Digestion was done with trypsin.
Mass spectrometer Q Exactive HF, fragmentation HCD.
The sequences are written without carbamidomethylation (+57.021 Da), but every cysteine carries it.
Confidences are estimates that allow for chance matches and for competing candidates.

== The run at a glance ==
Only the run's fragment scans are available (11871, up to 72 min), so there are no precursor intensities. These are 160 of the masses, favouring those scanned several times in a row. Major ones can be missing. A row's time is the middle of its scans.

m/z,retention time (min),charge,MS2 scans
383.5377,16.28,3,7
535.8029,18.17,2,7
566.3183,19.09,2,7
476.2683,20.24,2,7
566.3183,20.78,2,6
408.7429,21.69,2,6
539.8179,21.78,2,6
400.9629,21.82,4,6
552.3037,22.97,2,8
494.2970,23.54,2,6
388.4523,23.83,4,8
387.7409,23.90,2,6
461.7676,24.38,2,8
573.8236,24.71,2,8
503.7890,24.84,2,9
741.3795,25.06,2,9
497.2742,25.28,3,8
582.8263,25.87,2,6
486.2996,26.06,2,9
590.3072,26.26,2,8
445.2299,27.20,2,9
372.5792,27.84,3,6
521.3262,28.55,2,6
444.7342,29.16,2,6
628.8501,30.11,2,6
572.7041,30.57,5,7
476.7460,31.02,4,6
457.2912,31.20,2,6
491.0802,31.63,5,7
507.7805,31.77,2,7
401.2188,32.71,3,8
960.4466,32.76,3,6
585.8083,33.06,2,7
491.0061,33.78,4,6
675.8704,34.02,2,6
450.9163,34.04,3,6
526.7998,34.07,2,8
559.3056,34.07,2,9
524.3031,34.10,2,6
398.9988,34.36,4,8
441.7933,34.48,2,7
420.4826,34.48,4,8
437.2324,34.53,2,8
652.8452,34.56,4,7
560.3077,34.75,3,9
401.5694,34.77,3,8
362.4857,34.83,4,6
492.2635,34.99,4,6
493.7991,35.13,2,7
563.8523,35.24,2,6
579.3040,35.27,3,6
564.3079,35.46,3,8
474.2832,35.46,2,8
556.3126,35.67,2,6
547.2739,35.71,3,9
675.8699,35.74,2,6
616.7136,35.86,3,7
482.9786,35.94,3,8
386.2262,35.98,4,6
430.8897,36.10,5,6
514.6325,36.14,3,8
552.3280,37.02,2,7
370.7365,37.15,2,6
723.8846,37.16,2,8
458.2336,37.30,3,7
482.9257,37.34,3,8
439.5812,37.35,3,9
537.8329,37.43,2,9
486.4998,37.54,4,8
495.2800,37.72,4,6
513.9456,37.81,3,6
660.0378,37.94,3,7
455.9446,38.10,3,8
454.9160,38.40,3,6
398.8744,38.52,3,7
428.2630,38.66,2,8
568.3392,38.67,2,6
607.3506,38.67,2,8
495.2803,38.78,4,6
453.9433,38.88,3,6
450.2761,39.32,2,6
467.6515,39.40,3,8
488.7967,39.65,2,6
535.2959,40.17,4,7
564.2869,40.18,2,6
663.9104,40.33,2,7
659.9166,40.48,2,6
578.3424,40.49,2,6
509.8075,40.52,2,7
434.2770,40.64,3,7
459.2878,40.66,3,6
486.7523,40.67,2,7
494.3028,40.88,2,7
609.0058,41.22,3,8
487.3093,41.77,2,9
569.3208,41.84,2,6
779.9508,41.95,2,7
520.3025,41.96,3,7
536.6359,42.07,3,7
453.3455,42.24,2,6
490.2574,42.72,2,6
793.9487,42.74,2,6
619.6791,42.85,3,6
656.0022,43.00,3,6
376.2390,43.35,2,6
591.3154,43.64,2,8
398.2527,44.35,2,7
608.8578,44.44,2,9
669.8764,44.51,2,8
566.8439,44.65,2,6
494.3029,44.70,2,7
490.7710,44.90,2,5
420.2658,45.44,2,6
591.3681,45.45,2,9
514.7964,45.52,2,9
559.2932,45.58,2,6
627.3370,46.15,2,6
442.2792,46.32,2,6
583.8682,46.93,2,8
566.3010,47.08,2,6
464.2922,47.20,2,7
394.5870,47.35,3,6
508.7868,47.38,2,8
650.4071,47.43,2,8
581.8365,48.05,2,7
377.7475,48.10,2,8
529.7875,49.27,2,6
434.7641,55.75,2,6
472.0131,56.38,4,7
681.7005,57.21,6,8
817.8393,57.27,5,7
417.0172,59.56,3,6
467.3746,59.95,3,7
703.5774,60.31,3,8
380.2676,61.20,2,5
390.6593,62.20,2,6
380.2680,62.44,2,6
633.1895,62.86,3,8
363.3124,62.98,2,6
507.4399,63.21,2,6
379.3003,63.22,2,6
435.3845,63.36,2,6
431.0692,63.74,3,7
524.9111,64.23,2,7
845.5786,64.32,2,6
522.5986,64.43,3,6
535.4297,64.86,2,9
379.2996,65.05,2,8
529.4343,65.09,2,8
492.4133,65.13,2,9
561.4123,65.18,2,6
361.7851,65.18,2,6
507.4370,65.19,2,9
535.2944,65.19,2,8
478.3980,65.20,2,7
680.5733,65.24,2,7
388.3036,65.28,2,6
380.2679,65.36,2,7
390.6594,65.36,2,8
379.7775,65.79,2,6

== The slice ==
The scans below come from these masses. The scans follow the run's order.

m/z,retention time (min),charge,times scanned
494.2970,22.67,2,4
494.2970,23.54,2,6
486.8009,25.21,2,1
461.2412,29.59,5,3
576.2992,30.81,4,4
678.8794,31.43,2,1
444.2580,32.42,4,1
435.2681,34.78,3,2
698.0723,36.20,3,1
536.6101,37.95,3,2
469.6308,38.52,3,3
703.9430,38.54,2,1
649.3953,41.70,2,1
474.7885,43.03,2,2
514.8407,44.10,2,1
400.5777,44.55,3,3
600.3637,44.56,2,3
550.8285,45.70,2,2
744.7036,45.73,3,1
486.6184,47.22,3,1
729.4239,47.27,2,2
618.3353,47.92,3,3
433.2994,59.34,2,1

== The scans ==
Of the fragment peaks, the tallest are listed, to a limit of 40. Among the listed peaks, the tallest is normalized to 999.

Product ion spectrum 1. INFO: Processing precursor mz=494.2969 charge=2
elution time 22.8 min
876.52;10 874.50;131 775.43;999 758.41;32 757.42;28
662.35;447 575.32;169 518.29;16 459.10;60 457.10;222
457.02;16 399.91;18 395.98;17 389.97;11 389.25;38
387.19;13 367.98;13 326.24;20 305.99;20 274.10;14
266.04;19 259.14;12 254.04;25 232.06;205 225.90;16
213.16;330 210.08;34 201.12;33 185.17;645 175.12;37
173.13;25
Candidate sequences: {"IVLSGEITR": "high"}
Fragment assignments:
175.12	y1 +R
389.25	y3 +IT
518.29	y4 +E
575.32	y5 +G
662.35	y6 +S
775.43	y7 +L
874.50	y8 +V
213.16	b2 +IV
326.24	b3 +L
259.14	y2-NH3
757.42	y7-H2O
758.41	y7-NH3
185.17	a2
173.13	internal LS-CO
201.12	internal LS
274.10	internal SGE
387.19	internal LSGE

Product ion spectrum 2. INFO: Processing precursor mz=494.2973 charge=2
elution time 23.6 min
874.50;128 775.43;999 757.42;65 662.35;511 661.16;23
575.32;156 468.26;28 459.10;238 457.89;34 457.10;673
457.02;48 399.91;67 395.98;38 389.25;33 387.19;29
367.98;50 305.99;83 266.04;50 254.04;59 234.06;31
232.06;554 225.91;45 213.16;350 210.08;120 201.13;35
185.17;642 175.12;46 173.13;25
The same precursor as scan 1. The peaks in common include scan 1's b2, y1, y3, y5, y6, y7 and y8.
Candidate sequences: {"IVLSGEITR": "high"}
Fragment assignments:
175.12	y1 +R
389.25	y3 +IT
575.32	y5 +GE
662.35	y6 +S
775.43	y7 +L
874.50	y8 +V
213.16	b2 +IV
757.42	y7-H2O
185.17	a2
173.13	internal LS-CO
201.13	internal LS
387.19	internal LSGE

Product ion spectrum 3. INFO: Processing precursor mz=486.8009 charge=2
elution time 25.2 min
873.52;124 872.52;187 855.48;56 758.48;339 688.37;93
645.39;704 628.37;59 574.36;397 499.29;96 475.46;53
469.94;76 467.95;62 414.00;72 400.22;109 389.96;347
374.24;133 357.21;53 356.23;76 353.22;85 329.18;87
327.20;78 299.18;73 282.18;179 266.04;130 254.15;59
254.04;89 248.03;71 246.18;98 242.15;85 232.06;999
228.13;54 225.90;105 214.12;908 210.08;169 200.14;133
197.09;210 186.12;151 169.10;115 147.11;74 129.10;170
Candidate sequences: not identified
Part of the spectrum fits: VNIASIQVK/2 at m/z 486.30, with y1 147.11, b2 214.12, y2 246.18, b3 327.20, y3 374.24, y5 574.36, y6 645.39, y7 758.48, y8 872.52

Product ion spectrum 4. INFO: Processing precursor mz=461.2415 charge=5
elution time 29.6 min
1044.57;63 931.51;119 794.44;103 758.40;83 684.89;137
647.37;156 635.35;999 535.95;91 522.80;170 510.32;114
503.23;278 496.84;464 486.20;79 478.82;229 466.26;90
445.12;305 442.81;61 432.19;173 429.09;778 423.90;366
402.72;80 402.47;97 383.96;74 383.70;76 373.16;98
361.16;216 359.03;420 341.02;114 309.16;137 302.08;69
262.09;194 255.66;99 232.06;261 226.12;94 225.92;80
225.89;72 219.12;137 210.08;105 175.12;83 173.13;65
Candidate sequences: {"M[Oxidation]NVAALGNM[Oxidation]VPQLHFHHVVR": "high"}
Fragment assignments:
175.12	y1 +R
510.32	y4 +HVV
255.66	y4 2+
647.37	y5 +H
794.44	y6 +F
931.51	y7 +H
466.26	y7 2+
1044.57	y8 +L
522.80	y8 2+
635.35	y10 2+ +PQ
423.90	y10 3+
684.89	y11 2+ +V
758.40	y12 2+ +M[Oxidation]
262.09	b2 +M[Oxidation]N
361.16	b3 +V
432.19	b4 +A
503.23	b5 +A
486.20	b5-NH3
226.12	internal PQ

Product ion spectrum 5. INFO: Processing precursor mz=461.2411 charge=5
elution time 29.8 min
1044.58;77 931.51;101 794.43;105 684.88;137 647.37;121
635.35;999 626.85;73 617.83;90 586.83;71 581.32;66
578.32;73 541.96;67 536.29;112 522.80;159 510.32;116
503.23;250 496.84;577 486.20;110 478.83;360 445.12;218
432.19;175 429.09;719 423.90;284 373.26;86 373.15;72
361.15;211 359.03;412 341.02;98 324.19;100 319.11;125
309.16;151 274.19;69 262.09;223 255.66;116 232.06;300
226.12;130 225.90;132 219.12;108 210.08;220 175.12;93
Same precursor as scan 4 and at about the same time. Recurring here: scan 4's y5, y6, y7, y8, y8 2+, y10 2+, y10 3+ and y11 2+.
Candidate sequences: {"M[Oxidation]NVAALGNM[Oxidation]VPQLHFHHVVR": "high"}
Fragment assignments:
175.12	y1 +R
274.19	y2 +V
373.26	y3 +V
510.32	y4 +H
255.66	y4 2+
647.37	y5 +H
324.19	y5 2+
794.43	y6 +F
931.51	y7 +H
1044.58	y8 +L
522.80	y8 2+
586.83	y9 2+ +Q
635.35	y10 2+ +P
423.90	y10 3+
684.88	y11 2+ +V
262.09	b2 +M[Oxidation]N
361.15	b3 +V
432.19	b4 +A
503.23	b5 +A
578.32	y9-NH3 2+
626.85	y10-NH3 2+
486.20	b5-NH3
226.12	internal PQ
319.11	internal GNM[Oxidation]

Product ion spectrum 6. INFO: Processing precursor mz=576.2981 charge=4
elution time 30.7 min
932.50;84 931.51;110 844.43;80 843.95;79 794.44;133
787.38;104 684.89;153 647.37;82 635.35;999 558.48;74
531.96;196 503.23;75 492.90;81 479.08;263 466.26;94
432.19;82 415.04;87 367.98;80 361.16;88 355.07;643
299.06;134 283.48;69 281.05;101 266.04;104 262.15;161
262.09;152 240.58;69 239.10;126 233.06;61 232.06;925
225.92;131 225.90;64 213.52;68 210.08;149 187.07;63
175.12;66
Same neutral mass as scan 5, in a different charge state. Recurring here: that scan's b4, b5, y1, y5, y6, y7, y10 2+ and y11 2+.
Candidate sequences: {"M[Oxidation]NVAALGNM[Oxidation]VPQLHFHHVVR": "high"}
Fragment assignments:
175.12	y1 +R
647.37	y5
794.44	y6 +F
931.51	y7 +H
466.26	y7 2+
635.35	y10 2+ +PQL
684.89	y11 2+ +V
262.09	b2 +M[Oxidation]N
361.16	b3 +V
432.19	b4 +A
503.23	b5 +A
787.38	b8 +LGN

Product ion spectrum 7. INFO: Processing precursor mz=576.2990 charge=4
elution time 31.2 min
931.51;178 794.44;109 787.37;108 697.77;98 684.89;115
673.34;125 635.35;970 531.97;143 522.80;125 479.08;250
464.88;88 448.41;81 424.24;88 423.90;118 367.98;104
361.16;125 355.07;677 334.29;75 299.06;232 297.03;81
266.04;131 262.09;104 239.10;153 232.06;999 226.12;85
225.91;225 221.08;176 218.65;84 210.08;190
The same neutral mass as scan 5, in a different charge state. The peaks in common include that scan's b2, b3, y6, y7, y8 2+, y10 2+, y10 3+ and y11 2+.
Candidate sequences: {"M[Oxidation]NVAALGNM[Oxidation]VPQLHFHHVVR": "fairly high"}
Fragment assignments:
794.44	y6
931.51	y7 +H
522.80	y8 2+ +L
635.35	y10 2+ +PQ
423.90	y10 3+
684.89	y11 2+ +V
262.09	b2 +M[Oxidation]N
361.16	b3 +V
673.34	b7
787.37	b8 +N

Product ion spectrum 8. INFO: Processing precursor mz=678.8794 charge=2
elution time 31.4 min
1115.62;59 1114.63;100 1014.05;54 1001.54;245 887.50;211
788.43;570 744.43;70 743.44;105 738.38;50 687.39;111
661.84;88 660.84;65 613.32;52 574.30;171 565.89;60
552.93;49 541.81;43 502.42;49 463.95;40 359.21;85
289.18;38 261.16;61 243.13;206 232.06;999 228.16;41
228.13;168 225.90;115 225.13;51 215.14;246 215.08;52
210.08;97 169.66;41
Candidate sequences: {"ELLNVTINTPSR": "high"}
Fragment assignments:
359.21	y3 +PSR
574.30	y5 +NT
687.39	y6 +I
788.43	y7 +T
887.50	y8 +V
1001.54	y9 +N
1114.63	y10 +L
243.13	b2 +EL
225.13	b2-H2O
215.14	a2
228.13	internal LN

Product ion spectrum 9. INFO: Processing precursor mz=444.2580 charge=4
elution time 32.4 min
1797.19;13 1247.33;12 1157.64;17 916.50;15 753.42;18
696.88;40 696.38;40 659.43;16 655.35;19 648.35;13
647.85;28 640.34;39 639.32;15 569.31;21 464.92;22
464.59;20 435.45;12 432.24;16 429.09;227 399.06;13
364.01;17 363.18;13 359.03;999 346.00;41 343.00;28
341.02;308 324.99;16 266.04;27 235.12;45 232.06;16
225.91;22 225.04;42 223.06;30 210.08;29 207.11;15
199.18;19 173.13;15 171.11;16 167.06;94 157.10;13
Candidate sequences: {"VGLIPHQLYIAHEVGK": "fairly high"}
Fragment assignments:
432.24	y4
569.31	y5 +H
640.34	y6 +A
753.42	y7 +I
916.50	y8 +Y
1157.64	y10 +QL
647.85	y11 2+ +H
696.38	y12 2+ +P
464.59	y12 3+
157.10	b2 +VG
464.92	y12 3+ isotope
696.88	y12 2+ isotope

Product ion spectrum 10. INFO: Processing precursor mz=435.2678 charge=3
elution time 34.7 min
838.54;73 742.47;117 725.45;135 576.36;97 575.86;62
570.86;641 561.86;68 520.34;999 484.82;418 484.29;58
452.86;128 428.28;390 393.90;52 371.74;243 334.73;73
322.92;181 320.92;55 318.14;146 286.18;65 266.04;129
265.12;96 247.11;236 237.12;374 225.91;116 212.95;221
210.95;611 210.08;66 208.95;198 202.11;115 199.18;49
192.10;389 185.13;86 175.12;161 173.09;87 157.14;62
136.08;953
Candidate sequences: {"YTALIGALGLRR": "high"}
Fragment assignments:
175.12	y1 +R
742.47	y7
371.74	y7 2+
428.28	y8 2+ +I
484.82	y9 2+ +L
520.34	y10 2+ +A
570.86	y11 2+ +T
265.12	b2 +YT
484.29	y4-NH3
725.45	y7-NH3
838.54	y8-NH3
561.86	y11-H2O 2+
247.11	b2-H2O
318.14	b3-H2O
237.12	a2
157.14	internal AL-CO
173.09	internal TA
185.13	internal AL
286.18	internal TAL
136.08	imm Y

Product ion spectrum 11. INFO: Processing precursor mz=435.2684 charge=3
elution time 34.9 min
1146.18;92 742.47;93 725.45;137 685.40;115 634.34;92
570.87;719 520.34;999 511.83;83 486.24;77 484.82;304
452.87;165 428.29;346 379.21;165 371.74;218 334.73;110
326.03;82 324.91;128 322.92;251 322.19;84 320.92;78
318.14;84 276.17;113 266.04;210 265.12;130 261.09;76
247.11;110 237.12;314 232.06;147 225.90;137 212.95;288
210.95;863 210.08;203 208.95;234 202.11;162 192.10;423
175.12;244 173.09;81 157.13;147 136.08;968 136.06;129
Same precursor as scan 10 and at about the same time. The peaks in common include scan 10's b2, y1, y7, y7 2+, y8 2+, y9 2+, y10 2+ and y11 2+.
Candidate sequences: {"YTALIGALGLRR": "high"}
Fragment assignments:
175.12	y1 +R
742.47	y7
371.74	y7 2+
428.29	y8 2+ +I
484.82	y9 2+ +L
520.34	y10 2+ +A
570.87	y11 2+ +T
265.12	b2 +YT
725.45	y7-NH3
511.83	y10-NH3 2+
247.11	b2-H2O
318.14	b3-H2O
237.12	a2
173.09	internal TA
136.08	imm Y

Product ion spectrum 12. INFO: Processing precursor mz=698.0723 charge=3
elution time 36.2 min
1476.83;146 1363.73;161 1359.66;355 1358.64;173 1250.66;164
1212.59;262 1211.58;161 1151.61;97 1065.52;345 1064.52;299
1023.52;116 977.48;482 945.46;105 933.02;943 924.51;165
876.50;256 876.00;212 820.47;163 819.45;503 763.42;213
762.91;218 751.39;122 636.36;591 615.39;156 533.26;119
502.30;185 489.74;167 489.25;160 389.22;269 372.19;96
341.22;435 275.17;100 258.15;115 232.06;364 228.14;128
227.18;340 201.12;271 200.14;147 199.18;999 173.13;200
Candidate sequences: {"LINLLERPNEGQVIINQK picked at isotope +1": "fairly high"}
Fragment assignments:
275.17	y2 +QK
389.22	y3 +N
502.30	y4 +I
615.39	y5 +I
762.91	y13 2+
819.45	y14 2+ +L
876.00	y15 2+ +L
933.02	y16 2+ +N
227.18	b2 +LI
341.22	b3 +N
1476.83	b13
258.15	y2-NH3
372.19	y3-NH3
924.51	y16-NH3 2+
199.18	a2
200.14	internal IN-CO
228.14	internal IN
876.50	y15 2+ isotope

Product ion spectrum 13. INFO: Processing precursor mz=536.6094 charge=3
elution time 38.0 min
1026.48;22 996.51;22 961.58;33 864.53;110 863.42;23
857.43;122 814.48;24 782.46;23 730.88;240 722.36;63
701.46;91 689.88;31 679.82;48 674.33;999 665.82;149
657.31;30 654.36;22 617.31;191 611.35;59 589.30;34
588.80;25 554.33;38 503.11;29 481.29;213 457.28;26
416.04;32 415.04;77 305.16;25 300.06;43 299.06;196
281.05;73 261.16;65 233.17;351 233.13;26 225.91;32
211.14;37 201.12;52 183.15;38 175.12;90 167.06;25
Candidate sequences: {"FLNGYRPQFYFR": "high"}
Fragment assignments:
175.12	y1 +R
857.43	y6
588.80	y8 2+ +YR
617.31	y9 2+ +G
674.33	y10 2+ +N
730.88	y11 2+ +L
261.16	b2 +FL
305.16	y2-NH3
996.51	y7-NH3
665.82	y10-NH3 2+
722.36	y11-NH3 2+
233.17	a2
589.30	y8 2+ isotope

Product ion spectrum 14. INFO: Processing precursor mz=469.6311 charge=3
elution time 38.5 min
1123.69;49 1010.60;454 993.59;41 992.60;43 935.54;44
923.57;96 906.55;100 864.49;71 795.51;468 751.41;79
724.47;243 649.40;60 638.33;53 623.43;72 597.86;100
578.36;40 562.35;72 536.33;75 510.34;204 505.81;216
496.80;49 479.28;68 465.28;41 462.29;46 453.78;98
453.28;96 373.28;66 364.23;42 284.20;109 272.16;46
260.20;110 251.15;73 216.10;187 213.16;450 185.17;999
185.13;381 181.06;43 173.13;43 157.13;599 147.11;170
Candidate sequences: {"VLALSQATIHLLK": "high"}
Fragment assignments:
147.11	y1 +K
260.20	y2 +L
373.28	y3 +L
510.34	y4 +H
623.43	y5 +I
724.47	y6 +T
795.51	y7 +A
923.57	y8 +Q
462.29	y8 2+
1010.60	y9 +S
505.81	y9 2+
1123.69	y10 +L
562.35	y10 2+
597.86	y11 2+ +A
213.16	b2 +VL
284.20	b3 +A
906.55	y8-NH3
453.28	y8-H2O 2+
453.78	y8-NH3 2+
496.80	y9-H2O 2+
185.17	a2
157.13	internal LA-CO
185.13	internal LA
216.10	internal SQ
251.15	internal IH
272.16	internal ALS
364.23	internal IHL
465.28	internal TIHL

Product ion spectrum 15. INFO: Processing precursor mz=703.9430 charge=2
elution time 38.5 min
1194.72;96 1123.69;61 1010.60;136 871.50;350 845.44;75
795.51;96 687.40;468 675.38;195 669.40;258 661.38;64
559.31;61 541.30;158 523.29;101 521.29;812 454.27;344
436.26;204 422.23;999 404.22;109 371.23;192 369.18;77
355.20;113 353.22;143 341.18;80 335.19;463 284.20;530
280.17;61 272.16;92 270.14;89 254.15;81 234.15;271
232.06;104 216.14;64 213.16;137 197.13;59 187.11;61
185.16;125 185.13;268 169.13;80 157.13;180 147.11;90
Same neutral mass as scan 14, in a different charge state and at about the same time. The peaks in common include that scan's b2, b3, y1, y7, y9 and y10.
Candidate sequences: {"VLALSQATIHLLK": "fairly high"}
Fragment assignments:
147.11	y1 +K
795.51	y7
1010.60	y9 +SQ
1123.69	y10 +L
1194.72	y11 +A
213.16	b2 +VL
284.20	b3 +A
185.16	a2
Looks chimeric with: GLTVTSTNAPISVPVGTATLGR/3 at m/z 704.73, with b3 272.16, b4 371.23, b6 559.31, y7 675.38, b9 845.44, y9 871.50

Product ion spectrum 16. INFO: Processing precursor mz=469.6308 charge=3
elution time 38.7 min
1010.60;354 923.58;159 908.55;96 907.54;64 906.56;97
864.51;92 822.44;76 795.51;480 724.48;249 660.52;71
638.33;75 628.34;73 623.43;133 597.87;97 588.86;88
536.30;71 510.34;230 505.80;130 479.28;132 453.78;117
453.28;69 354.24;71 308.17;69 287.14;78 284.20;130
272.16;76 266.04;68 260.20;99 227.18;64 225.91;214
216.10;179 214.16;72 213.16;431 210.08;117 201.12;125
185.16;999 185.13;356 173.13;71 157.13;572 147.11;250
The same neutral mass as scan 15, at another charge and at about the same time. The peaks in common include scan 15's b2, b3, y1, y7 and y9.
Candidate sequences: {"VLALSQATIHLLK": "high"}
Fragment assignments:
147.11	y1 +K
260.20	y2 +L
510.34	y4 +HL
623.43	y5 +I
724.48	y6 +T
795.51	y7 +A
923.58	y8 +Q
1010.60	y9 +S
505.80	y9 2+
597.87	y11 2+ +AL
213.16	b2 +VL
284.20	b3 +A
906.56	y8-NH3
453.28	y8-H2O 2+
453.78	y8-NH3 2+
588.86	y11-H2O 2+
185.16	a2
157.13	internal LA-CO
173.13	internal LS-CO
185.13	internal LA
201.12	internal LS
216.10	internal SQ
227.18	internal LL
272.16	internal ALS
287.14	internal SQA

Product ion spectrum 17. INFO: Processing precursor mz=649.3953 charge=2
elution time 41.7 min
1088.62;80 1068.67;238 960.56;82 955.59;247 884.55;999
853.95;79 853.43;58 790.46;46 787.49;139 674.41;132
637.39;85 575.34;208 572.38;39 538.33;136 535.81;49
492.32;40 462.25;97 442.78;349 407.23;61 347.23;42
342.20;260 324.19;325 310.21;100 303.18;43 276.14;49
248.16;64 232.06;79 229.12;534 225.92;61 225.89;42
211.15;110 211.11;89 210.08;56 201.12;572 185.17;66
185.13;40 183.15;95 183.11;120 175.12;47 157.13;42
Candidate sequences: {"EVLAPLVIDVTK picked at isotope +1": "high"}
Fragment assignments:
248.16	y2 +TK
347.23	y3 +V
462.25	y4 +D
575.34	y5 +I
674.41	y6 +V
787.49	y7 +L
884.55	y8 +P
442.78	y8 2+
955.59	y9 +A
1068.67	y10 +L
229.12	b2 +EV
342.20	b3 +L
211.11	b2-H2O
324.19	b3-H2O
201.12	a2
157.13	internal LA-CO
183.15	internal PL-CO
185.13	internal LA
211.15	internal PL
310.21	internal PLV
538.33	internal PLVID
637.39	internal PLVIDV

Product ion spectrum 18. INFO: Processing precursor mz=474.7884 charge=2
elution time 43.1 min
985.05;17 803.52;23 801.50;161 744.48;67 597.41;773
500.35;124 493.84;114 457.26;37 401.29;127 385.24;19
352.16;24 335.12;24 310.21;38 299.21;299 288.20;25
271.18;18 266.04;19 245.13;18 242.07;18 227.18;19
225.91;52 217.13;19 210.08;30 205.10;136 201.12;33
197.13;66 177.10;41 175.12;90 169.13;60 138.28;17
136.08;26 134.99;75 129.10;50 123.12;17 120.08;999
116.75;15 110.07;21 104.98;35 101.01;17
Candidate sequences: {"FGFPVIIR": "high"}
Fragment assignments:
175.12	y1 +R
288.20	y2 +I
401.29	y3 +I
500.35	y4 +V
597.41	y5 +P
299.21	y5 2+
744.48	y6 +F
801.50	y7 +G
205.10	b2 +FG
352.16	b3 +F
271.18	y2-NH3
177.10	a2
169.13	internal PV-CO
197.13	internal PV
217.13	internal FP-CO
227.18	internal II
245.13	internal FP
310.21	internal PVI
120.08	imm F

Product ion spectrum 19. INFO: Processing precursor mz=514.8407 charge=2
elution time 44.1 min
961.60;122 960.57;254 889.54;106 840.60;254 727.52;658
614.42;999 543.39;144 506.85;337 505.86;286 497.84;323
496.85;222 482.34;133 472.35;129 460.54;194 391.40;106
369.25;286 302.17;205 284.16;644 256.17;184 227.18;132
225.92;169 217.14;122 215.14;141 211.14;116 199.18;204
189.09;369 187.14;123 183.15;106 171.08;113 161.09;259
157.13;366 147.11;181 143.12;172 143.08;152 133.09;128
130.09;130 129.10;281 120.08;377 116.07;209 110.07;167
Candidate sequences: {"STLIAALLVK": "high"}
Fragment assignments:
147.11	y1 +K
472.35	y4 +LLV
543.39	y5 +A
614.42	y6 +A
727.52	y7 +I
840.60	y8 +L
189.09	b2 +ST
302.17	b3 +L
129.10	y1-H2O
130.09	y1-NH3
171.08	b2-H2O
284.16	b3-H2O
161.09	a2
143.08	internal AA
187.14	internal TL-CO
199.18	internal LI-CO
215.14	internal TL
227.18	internal LI
256.17	internal IAA
369.25	internal LIAA

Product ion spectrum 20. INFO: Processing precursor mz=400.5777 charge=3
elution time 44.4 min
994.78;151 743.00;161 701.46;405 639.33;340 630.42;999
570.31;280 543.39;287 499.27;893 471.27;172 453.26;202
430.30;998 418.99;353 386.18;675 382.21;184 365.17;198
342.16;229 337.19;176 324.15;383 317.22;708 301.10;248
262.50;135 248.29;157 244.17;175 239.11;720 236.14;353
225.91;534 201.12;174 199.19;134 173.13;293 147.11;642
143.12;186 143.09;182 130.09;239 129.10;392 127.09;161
Candidate sequences: {"HTFIASLLGIK": "high"}
Fragment assignments:
147.11	y1 +K
317.22	y3 +GI
430.30	y4 +L
543.39	y5 +L
630.42	y6 +S
701.46	y7 +A
239.11	b2 +HT
386.18	b3 +F
499.27	b4 +I
570.31	b5 +A
129.10	y1-H2O
130.09	y1-NH3
639.33	b6-H2O
173.13	internal SL-CO
201.12	internal SL

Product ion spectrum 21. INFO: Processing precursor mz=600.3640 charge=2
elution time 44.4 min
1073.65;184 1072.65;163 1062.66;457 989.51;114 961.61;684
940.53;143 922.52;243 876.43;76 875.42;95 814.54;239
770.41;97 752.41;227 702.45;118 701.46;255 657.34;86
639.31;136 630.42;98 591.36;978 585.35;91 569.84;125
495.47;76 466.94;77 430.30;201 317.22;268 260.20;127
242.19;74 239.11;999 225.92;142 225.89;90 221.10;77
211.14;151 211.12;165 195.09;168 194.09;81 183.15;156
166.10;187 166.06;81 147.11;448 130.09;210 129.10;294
The same neutral mass as scan 20, at another charge and at about the same time. Recurring here: scan 20's b2, y1, y3, y4, y6 and y7.
Candidate sequences: {"HTFIASLLGIK": "high"}
Fragment assignments:
147.11	y1 +K
260.20	y2 +I
317.22	y3 +G
430.30	y4 +L
630.42	y6 +SL
701.46	y7 +A
814.54	y8 +I
961.61	y9 +F
1062.66	y10 +T
239.11	b2 +HT
657.34	b6
770.41	b7 +L
940.53	b9 +LG
129.10	y1-H2O
130.09	y1-NH3
242.19	y2-H2O
221.10	b2-H2O
752.41	b7-H2O
922.52	b9-H2O
211.12	a2
591.36	precursor-H2O 2+

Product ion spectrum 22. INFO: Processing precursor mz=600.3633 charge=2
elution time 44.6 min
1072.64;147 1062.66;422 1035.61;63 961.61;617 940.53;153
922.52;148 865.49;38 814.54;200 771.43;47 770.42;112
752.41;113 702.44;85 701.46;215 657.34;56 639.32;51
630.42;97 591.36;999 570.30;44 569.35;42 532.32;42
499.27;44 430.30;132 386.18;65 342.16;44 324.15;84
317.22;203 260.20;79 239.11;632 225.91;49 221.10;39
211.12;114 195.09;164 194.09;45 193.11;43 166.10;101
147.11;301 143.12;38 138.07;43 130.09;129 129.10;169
The same neutral mass as scan 20, at another charge and at about the same time. The peaks in common include that scan's b3, b4, b5, y1, y3, y4, y6 and y7.
Candidate sequences: {"HTFIASLLGIK": "high"}
Fragment assignments:
147.11	y1 +K
260.20	y2 +I
317.22	y3 +G
430.30	y4 +L
630.42	y6 +SL
701.46	y7 +A
814.54	y8 +I
961.61	y9 +F
1062.66	y10 +T
239.11	b2 +HT
386.18	b3 +F
499.27	b4 +I
570.30	b5 +A
657.34	b6 +S
770.42	b7 +L
940.53	b9 +LG
129.10	y1-H2O
130.09	y1-NH3
221.10	b2-H2O
639.32	b6-H2O
752.41	b7-H2O
865.49	b8-H2O
922.52	b9-H2O
211.12	a2
591.36	precursor-H2O 2+

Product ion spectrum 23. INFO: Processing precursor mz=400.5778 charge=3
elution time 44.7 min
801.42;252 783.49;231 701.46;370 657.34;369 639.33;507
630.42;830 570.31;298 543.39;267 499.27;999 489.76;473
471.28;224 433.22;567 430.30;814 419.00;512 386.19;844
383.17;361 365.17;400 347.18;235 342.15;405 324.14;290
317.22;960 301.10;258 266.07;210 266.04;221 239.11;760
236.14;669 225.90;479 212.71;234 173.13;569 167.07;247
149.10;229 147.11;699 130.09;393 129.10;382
The same precursor as scan 20 and at about the same time. Recurring here: scan 20's b4, b5, y1, y3, y4, y5, y6 and y7.
Candidate sequences: {"HTFIASLLGIK": "high"}
Fragment assignments:
147.11	y1 +K
317.22	y3 +GI
430.30	y4 +L
543.39	y5 +L
630.42	y6 +S
701.46	y7 +A
239.11	b2 +HT
386.19	b3 +F
499.27	b4 +I
570.31	b5 +A
657.34	b6 +S
129.10	y1-H2O
130.09	y1-NH3
639.33	b6-H2O
471.28	a4

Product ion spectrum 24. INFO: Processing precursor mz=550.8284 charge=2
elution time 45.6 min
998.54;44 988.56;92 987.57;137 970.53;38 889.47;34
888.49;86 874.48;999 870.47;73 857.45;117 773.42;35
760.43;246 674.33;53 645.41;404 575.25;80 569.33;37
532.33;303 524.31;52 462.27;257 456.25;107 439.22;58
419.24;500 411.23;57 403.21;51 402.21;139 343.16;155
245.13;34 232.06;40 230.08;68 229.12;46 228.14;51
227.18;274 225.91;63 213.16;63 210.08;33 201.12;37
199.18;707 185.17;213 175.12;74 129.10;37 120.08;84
Candidate sequences: {"LLNDLLPFR": "high"}
Fragment assignments:
175.12	y1 +R
419.24	y3 +PF
532.33	y4 +L
645.41	y5 +L
760.43	y6 +D
874.48	y7 +N
987.57	y8 +L
227.18	b2 +LL
456.25	b4 +ND
569.33	b5 +L
402.21	y3-NH3
857.45	y7-NH3
970.53	y8-NH3
439.22	b4-NH3
199.18	a2
201.12	internal DL-CO
228.14	internal LN
229.12	internal DL
230.08	internal ND
245.13	internal PF
343.16	internal LND
120.08	imm F

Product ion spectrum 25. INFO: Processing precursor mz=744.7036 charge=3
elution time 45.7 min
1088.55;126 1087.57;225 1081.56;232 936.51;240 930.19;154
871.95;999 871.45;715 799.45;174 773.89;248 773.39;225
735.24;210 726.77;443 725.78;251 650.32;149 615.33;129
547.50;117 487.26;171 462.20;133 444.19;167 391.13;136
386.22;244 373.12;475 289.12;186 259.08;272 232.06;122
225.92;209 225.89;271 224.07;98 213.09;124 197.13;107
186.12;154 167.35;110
Candidate sequences: {"EM[Oxidation]NVPVFFDVTHALQTPGGR picked at isotope +1": "fairly high"}
Fragment assignments:
386.22	y4
487.26	y5 +T
615.33	y6 +Q
799.45	y8 +AL
936.51	y9 +H
773.39	y14 2+
871.45	y16 2+ +PV
391.13	b3 +EM[Oxidation]N
213.09	b2-CH4SO
259.08	b2-H2O
373.12	b3-H2O
773.89	y14 2+ isotope
871.95	y16 2+ isotope

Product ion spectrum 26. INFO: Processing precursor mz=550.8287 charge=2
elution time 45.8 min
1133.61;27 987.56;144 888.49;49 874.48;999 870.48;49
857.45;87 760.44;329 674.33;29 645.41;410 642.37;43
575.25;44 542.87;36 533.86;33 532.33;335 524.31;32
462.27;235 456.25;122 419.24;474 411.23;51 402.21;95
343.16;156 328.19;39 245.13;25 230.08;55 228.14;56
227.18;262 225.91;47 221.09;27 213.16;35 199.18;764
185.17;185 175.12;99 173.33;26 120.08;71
Same precursor as scan 24 and at about the same time. Recurring here: that scan's b4, y1, y3, y4, y5, y6, y7 and y8.
Candidate sequences: {"LLNDLLPFR": "high"}
Fragment assignments:
175.12	y1 +R
419.24	y3 +PF
532.33	y4 +L
645.41	y5 +L
760.44	y6 +D
874.48	y7 +N
987.56	y8 +L
227.18	b2 +LL
456.25	b4 +ND
402.21	y3-NH3
857.45	y7-NH3
199.18	a2
228.14	internal LN
230.08	internal ND
245.13	internal PF
343.16	internal LND
120.08	imm F

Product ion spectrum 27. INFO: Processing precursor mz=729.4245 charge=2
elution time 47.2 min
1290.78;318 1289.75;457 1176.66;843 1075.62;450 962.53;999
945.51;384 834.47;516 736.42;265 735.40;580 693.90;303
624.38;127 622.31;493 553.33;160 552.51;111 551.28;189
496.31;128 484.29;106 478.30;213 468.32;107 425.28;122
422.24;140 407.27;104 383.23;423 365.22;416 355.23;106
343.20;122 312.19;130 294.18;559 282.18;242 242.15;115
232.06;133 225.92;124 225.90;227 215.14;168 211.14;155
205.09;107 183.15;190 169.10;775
Candidate sequences: {"APLTIQVIAEQFK": "high"}
Fragment assignments:
294.18	y2 +FK
422.24	y3 +Q
551.28	y4 +E
622.31	y5 +A
735.40	y6 +I
834.47	y7 +V
962.53	y8 +Q
1075.62	y9 +I
1176.66	y10 +T
1289.75	y11 +L
693.90	y12 2+ +P
169.10	b2 +AP
282.18	b3 +L
383.23	b4 +T
496.31	b5 +I
624.38	b6 +Q
945.51	y8-NH3
365.22	b4-H2O
478.30	b5-H2O
355.23	a4
468.32	a5
183.15	internal PL-CO
211.14	internal PL
215.14	internal LT
242.15	internal IQ
312.19	internal PLT
343.20	internal TIQ
425.28	internal PLTI
553.33	internal PLTIQ

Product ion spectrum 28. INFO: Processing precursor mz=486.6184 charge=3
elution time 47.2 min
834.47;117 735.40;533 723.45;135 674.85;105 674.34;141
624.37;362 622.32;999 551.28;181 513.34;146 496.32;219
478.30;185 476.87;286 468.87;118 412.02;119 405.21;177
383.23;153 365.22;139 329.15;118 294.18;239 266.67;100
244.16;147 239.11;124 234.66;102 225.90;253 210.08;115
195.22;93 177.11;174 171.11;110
Same neutral mass as scan 27, at another charge and at about the same time. Shared peaks include that scan's b4, b5, b6, y2, y4, y5, y6 and y7.
Candidate sequences: {"APLTIQVIAEQFK": "high"}
Fragment assignments:
294.18	y2 +FK
551.28	y4 +EQ
622.32	y5 +A
735.40	y6 +I
834.47	y7 +V
383.23	b4
496.32	b5 +I
624.37	b6 +Q
723.45	b7 +V
405.21	y3-NH3
365.22	b4-H2O
478.30	b5-H2O
329.15	internal AEQ

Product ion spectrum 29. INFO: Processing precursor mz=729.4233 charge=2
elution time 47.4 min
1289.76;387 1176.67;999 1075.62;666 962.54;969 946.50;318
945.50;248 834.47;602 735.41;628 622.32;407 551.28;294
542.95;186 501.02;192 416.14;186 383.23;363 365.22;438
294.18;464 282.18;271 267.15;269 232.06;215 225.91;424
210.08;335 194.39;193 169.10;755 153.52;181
Same neutral mass as scan 28, at another charge and at about the same time. Recurring here: scan 28's b4, y2, y4, y5, y6 and y7.
Candidate sequences: {"APLTIQVIAEQFK": "high"}
Fragment assignments:
294.18	y2 +FK
551.28	y4 +EQ
622.32	y5 +A
735.41	y6 +I
834.47	y7 +V
962.54	y8 +Q
1075.62	y9 +I
1176.67	y10 +T
1289.76	y11 +L
169.10	b2 +AP
282.18	b3 +L
383.23	b4 +T
945.50	y8-NH3
365.22	b4-H2O

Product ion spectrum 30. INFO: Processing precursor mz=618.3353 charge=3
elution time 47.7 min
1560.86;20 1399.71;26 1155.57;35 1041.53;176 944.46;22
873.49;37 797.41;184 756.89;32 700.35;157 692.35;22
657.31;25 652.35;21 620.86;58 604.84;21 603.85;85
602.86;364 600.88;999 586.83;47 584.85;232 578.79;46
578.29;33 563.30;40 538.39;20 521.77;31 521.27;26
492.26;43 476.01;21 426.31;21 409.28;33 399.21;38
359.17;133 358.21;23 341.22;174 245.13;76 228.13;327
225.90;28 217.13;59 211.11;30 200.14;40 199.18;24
Candidate sequences: {"INLIPFNPFPHAPYGR": "high"}
Fragment assignments:
492.26	y4
563.30	y5 +A
700.35	y6 +H
797.41	y7 +P
399.21	y7 2+
1041.53	y9 +PF
521.27	y9 2+
1155.57	y10 +N
578.29	y10 2+
1399.71	y12 +PF
756.89	y13 2+ +I
228.13	b2 +IN
341.22	b3 +L
211.11	b2-NH3
200.14	a2
359.17	internal PFN

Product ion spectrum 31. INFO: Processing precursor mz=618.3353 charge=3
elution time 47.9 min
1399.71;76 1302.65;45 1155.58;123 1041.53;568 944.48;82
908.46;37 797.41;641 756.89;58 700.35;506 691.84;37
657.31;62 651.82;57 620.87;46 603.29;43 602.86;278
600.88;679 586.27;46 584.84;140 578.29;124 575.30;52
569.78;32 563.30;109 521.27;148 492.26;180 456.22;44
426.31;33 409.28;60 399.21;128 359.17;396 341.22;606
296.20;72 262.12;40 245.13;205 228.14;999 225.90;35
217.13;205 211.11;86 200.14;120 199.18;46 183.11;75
Same precursor as scan 30 and at about the same time. Shared peaks include scan 30's y6, y7, y7 2+, y9, y9 2+, y10, y10 2+ and y13 2+.
Candidate sequences: {"INLIPFNPFPHAPYGR": "high"}
Fragment assignments:
492.26	y4
563.30	y5 +A
700.35	y6 +H
797.41	y7 +P
399.21	y7 2+
944.48	y8 +F
1041.53	y9 +P
521.27	y9 2+
1155.58	y10 +N
578.29	y10 2+
1302.65	y11 +F
651.82	y11 2+
756.89	y13 2+ +IP
228.14	b2 +IN
341.22	b3 +L
569.78	y10-NH3 2+
691.84	y12-NH3 2+
211.11	b2-NH3
200.14	a2
217.13	internal PF-CO
245.13	internal PF
262.12	internal FN
359.17	internal PFN
456.22	internal PFNP
603.29	internal PFNPF

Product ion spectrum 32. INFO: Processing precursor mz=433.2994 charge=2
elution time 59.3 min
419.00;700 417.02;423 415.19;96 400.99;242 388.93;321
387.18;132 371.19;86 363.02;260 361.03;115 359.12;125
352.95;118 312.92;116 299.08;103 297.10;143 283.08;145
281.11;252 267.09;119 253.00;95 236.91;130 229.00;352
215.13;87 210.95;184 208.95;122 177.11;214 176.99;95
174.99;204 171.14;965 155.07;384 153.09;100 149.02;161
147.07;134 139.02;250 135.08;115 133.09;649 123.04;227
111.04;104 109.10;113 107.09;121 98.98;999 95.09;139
Candidate sequences: no reliable match

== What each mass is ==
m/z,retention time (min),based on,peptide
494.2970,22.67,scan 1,IVLSGEITR
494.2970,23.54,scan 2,IVLSGEITR
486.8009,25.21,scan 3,unknown
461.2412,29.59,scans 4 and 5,M[Oxidation]NVAALGNM[Oxidation]VPQLHFHHVVR
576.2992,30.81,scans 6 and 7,M[Oxidation]NVAALGNM[Oxidation]VPQLHFHHVVR
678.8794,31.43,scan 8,ELLNVTINTPSR
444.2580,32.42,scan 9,VGLIPHQLYIAHEVGK
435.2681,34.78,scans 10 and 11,YTALIGALGLRR
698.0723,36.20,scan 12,LINLLERPNEGQVIINQK picked at isotope +1
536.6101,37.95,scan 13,FLNGYRPQFYFR
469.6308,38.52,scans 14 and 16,VLALSQATIHLLK
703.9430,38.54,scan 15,VLALSQATIHLLK
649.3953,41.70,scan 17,EVLAPLVIDVTK picked at isotope +1
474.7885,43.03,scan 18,FGFPVIIR
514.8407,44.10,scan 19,STLIAALLVK
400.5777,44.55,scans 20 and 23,HTFIASLLGIK
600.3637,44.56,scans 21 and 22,HTFIASLLGIK
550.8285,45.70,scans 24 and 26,LLNDLLPFR
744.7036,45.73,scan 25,EM[Oxidation]NVPVFFDVTHALQTPGGR picked at isotope +1
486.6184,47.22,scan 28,APLTIQVIAEQFK
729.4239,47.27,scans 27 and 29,APLTIQVIAEQFK
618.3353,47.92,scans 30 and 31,INLIPFNPFPHAPYGR
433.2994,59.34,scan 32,unknown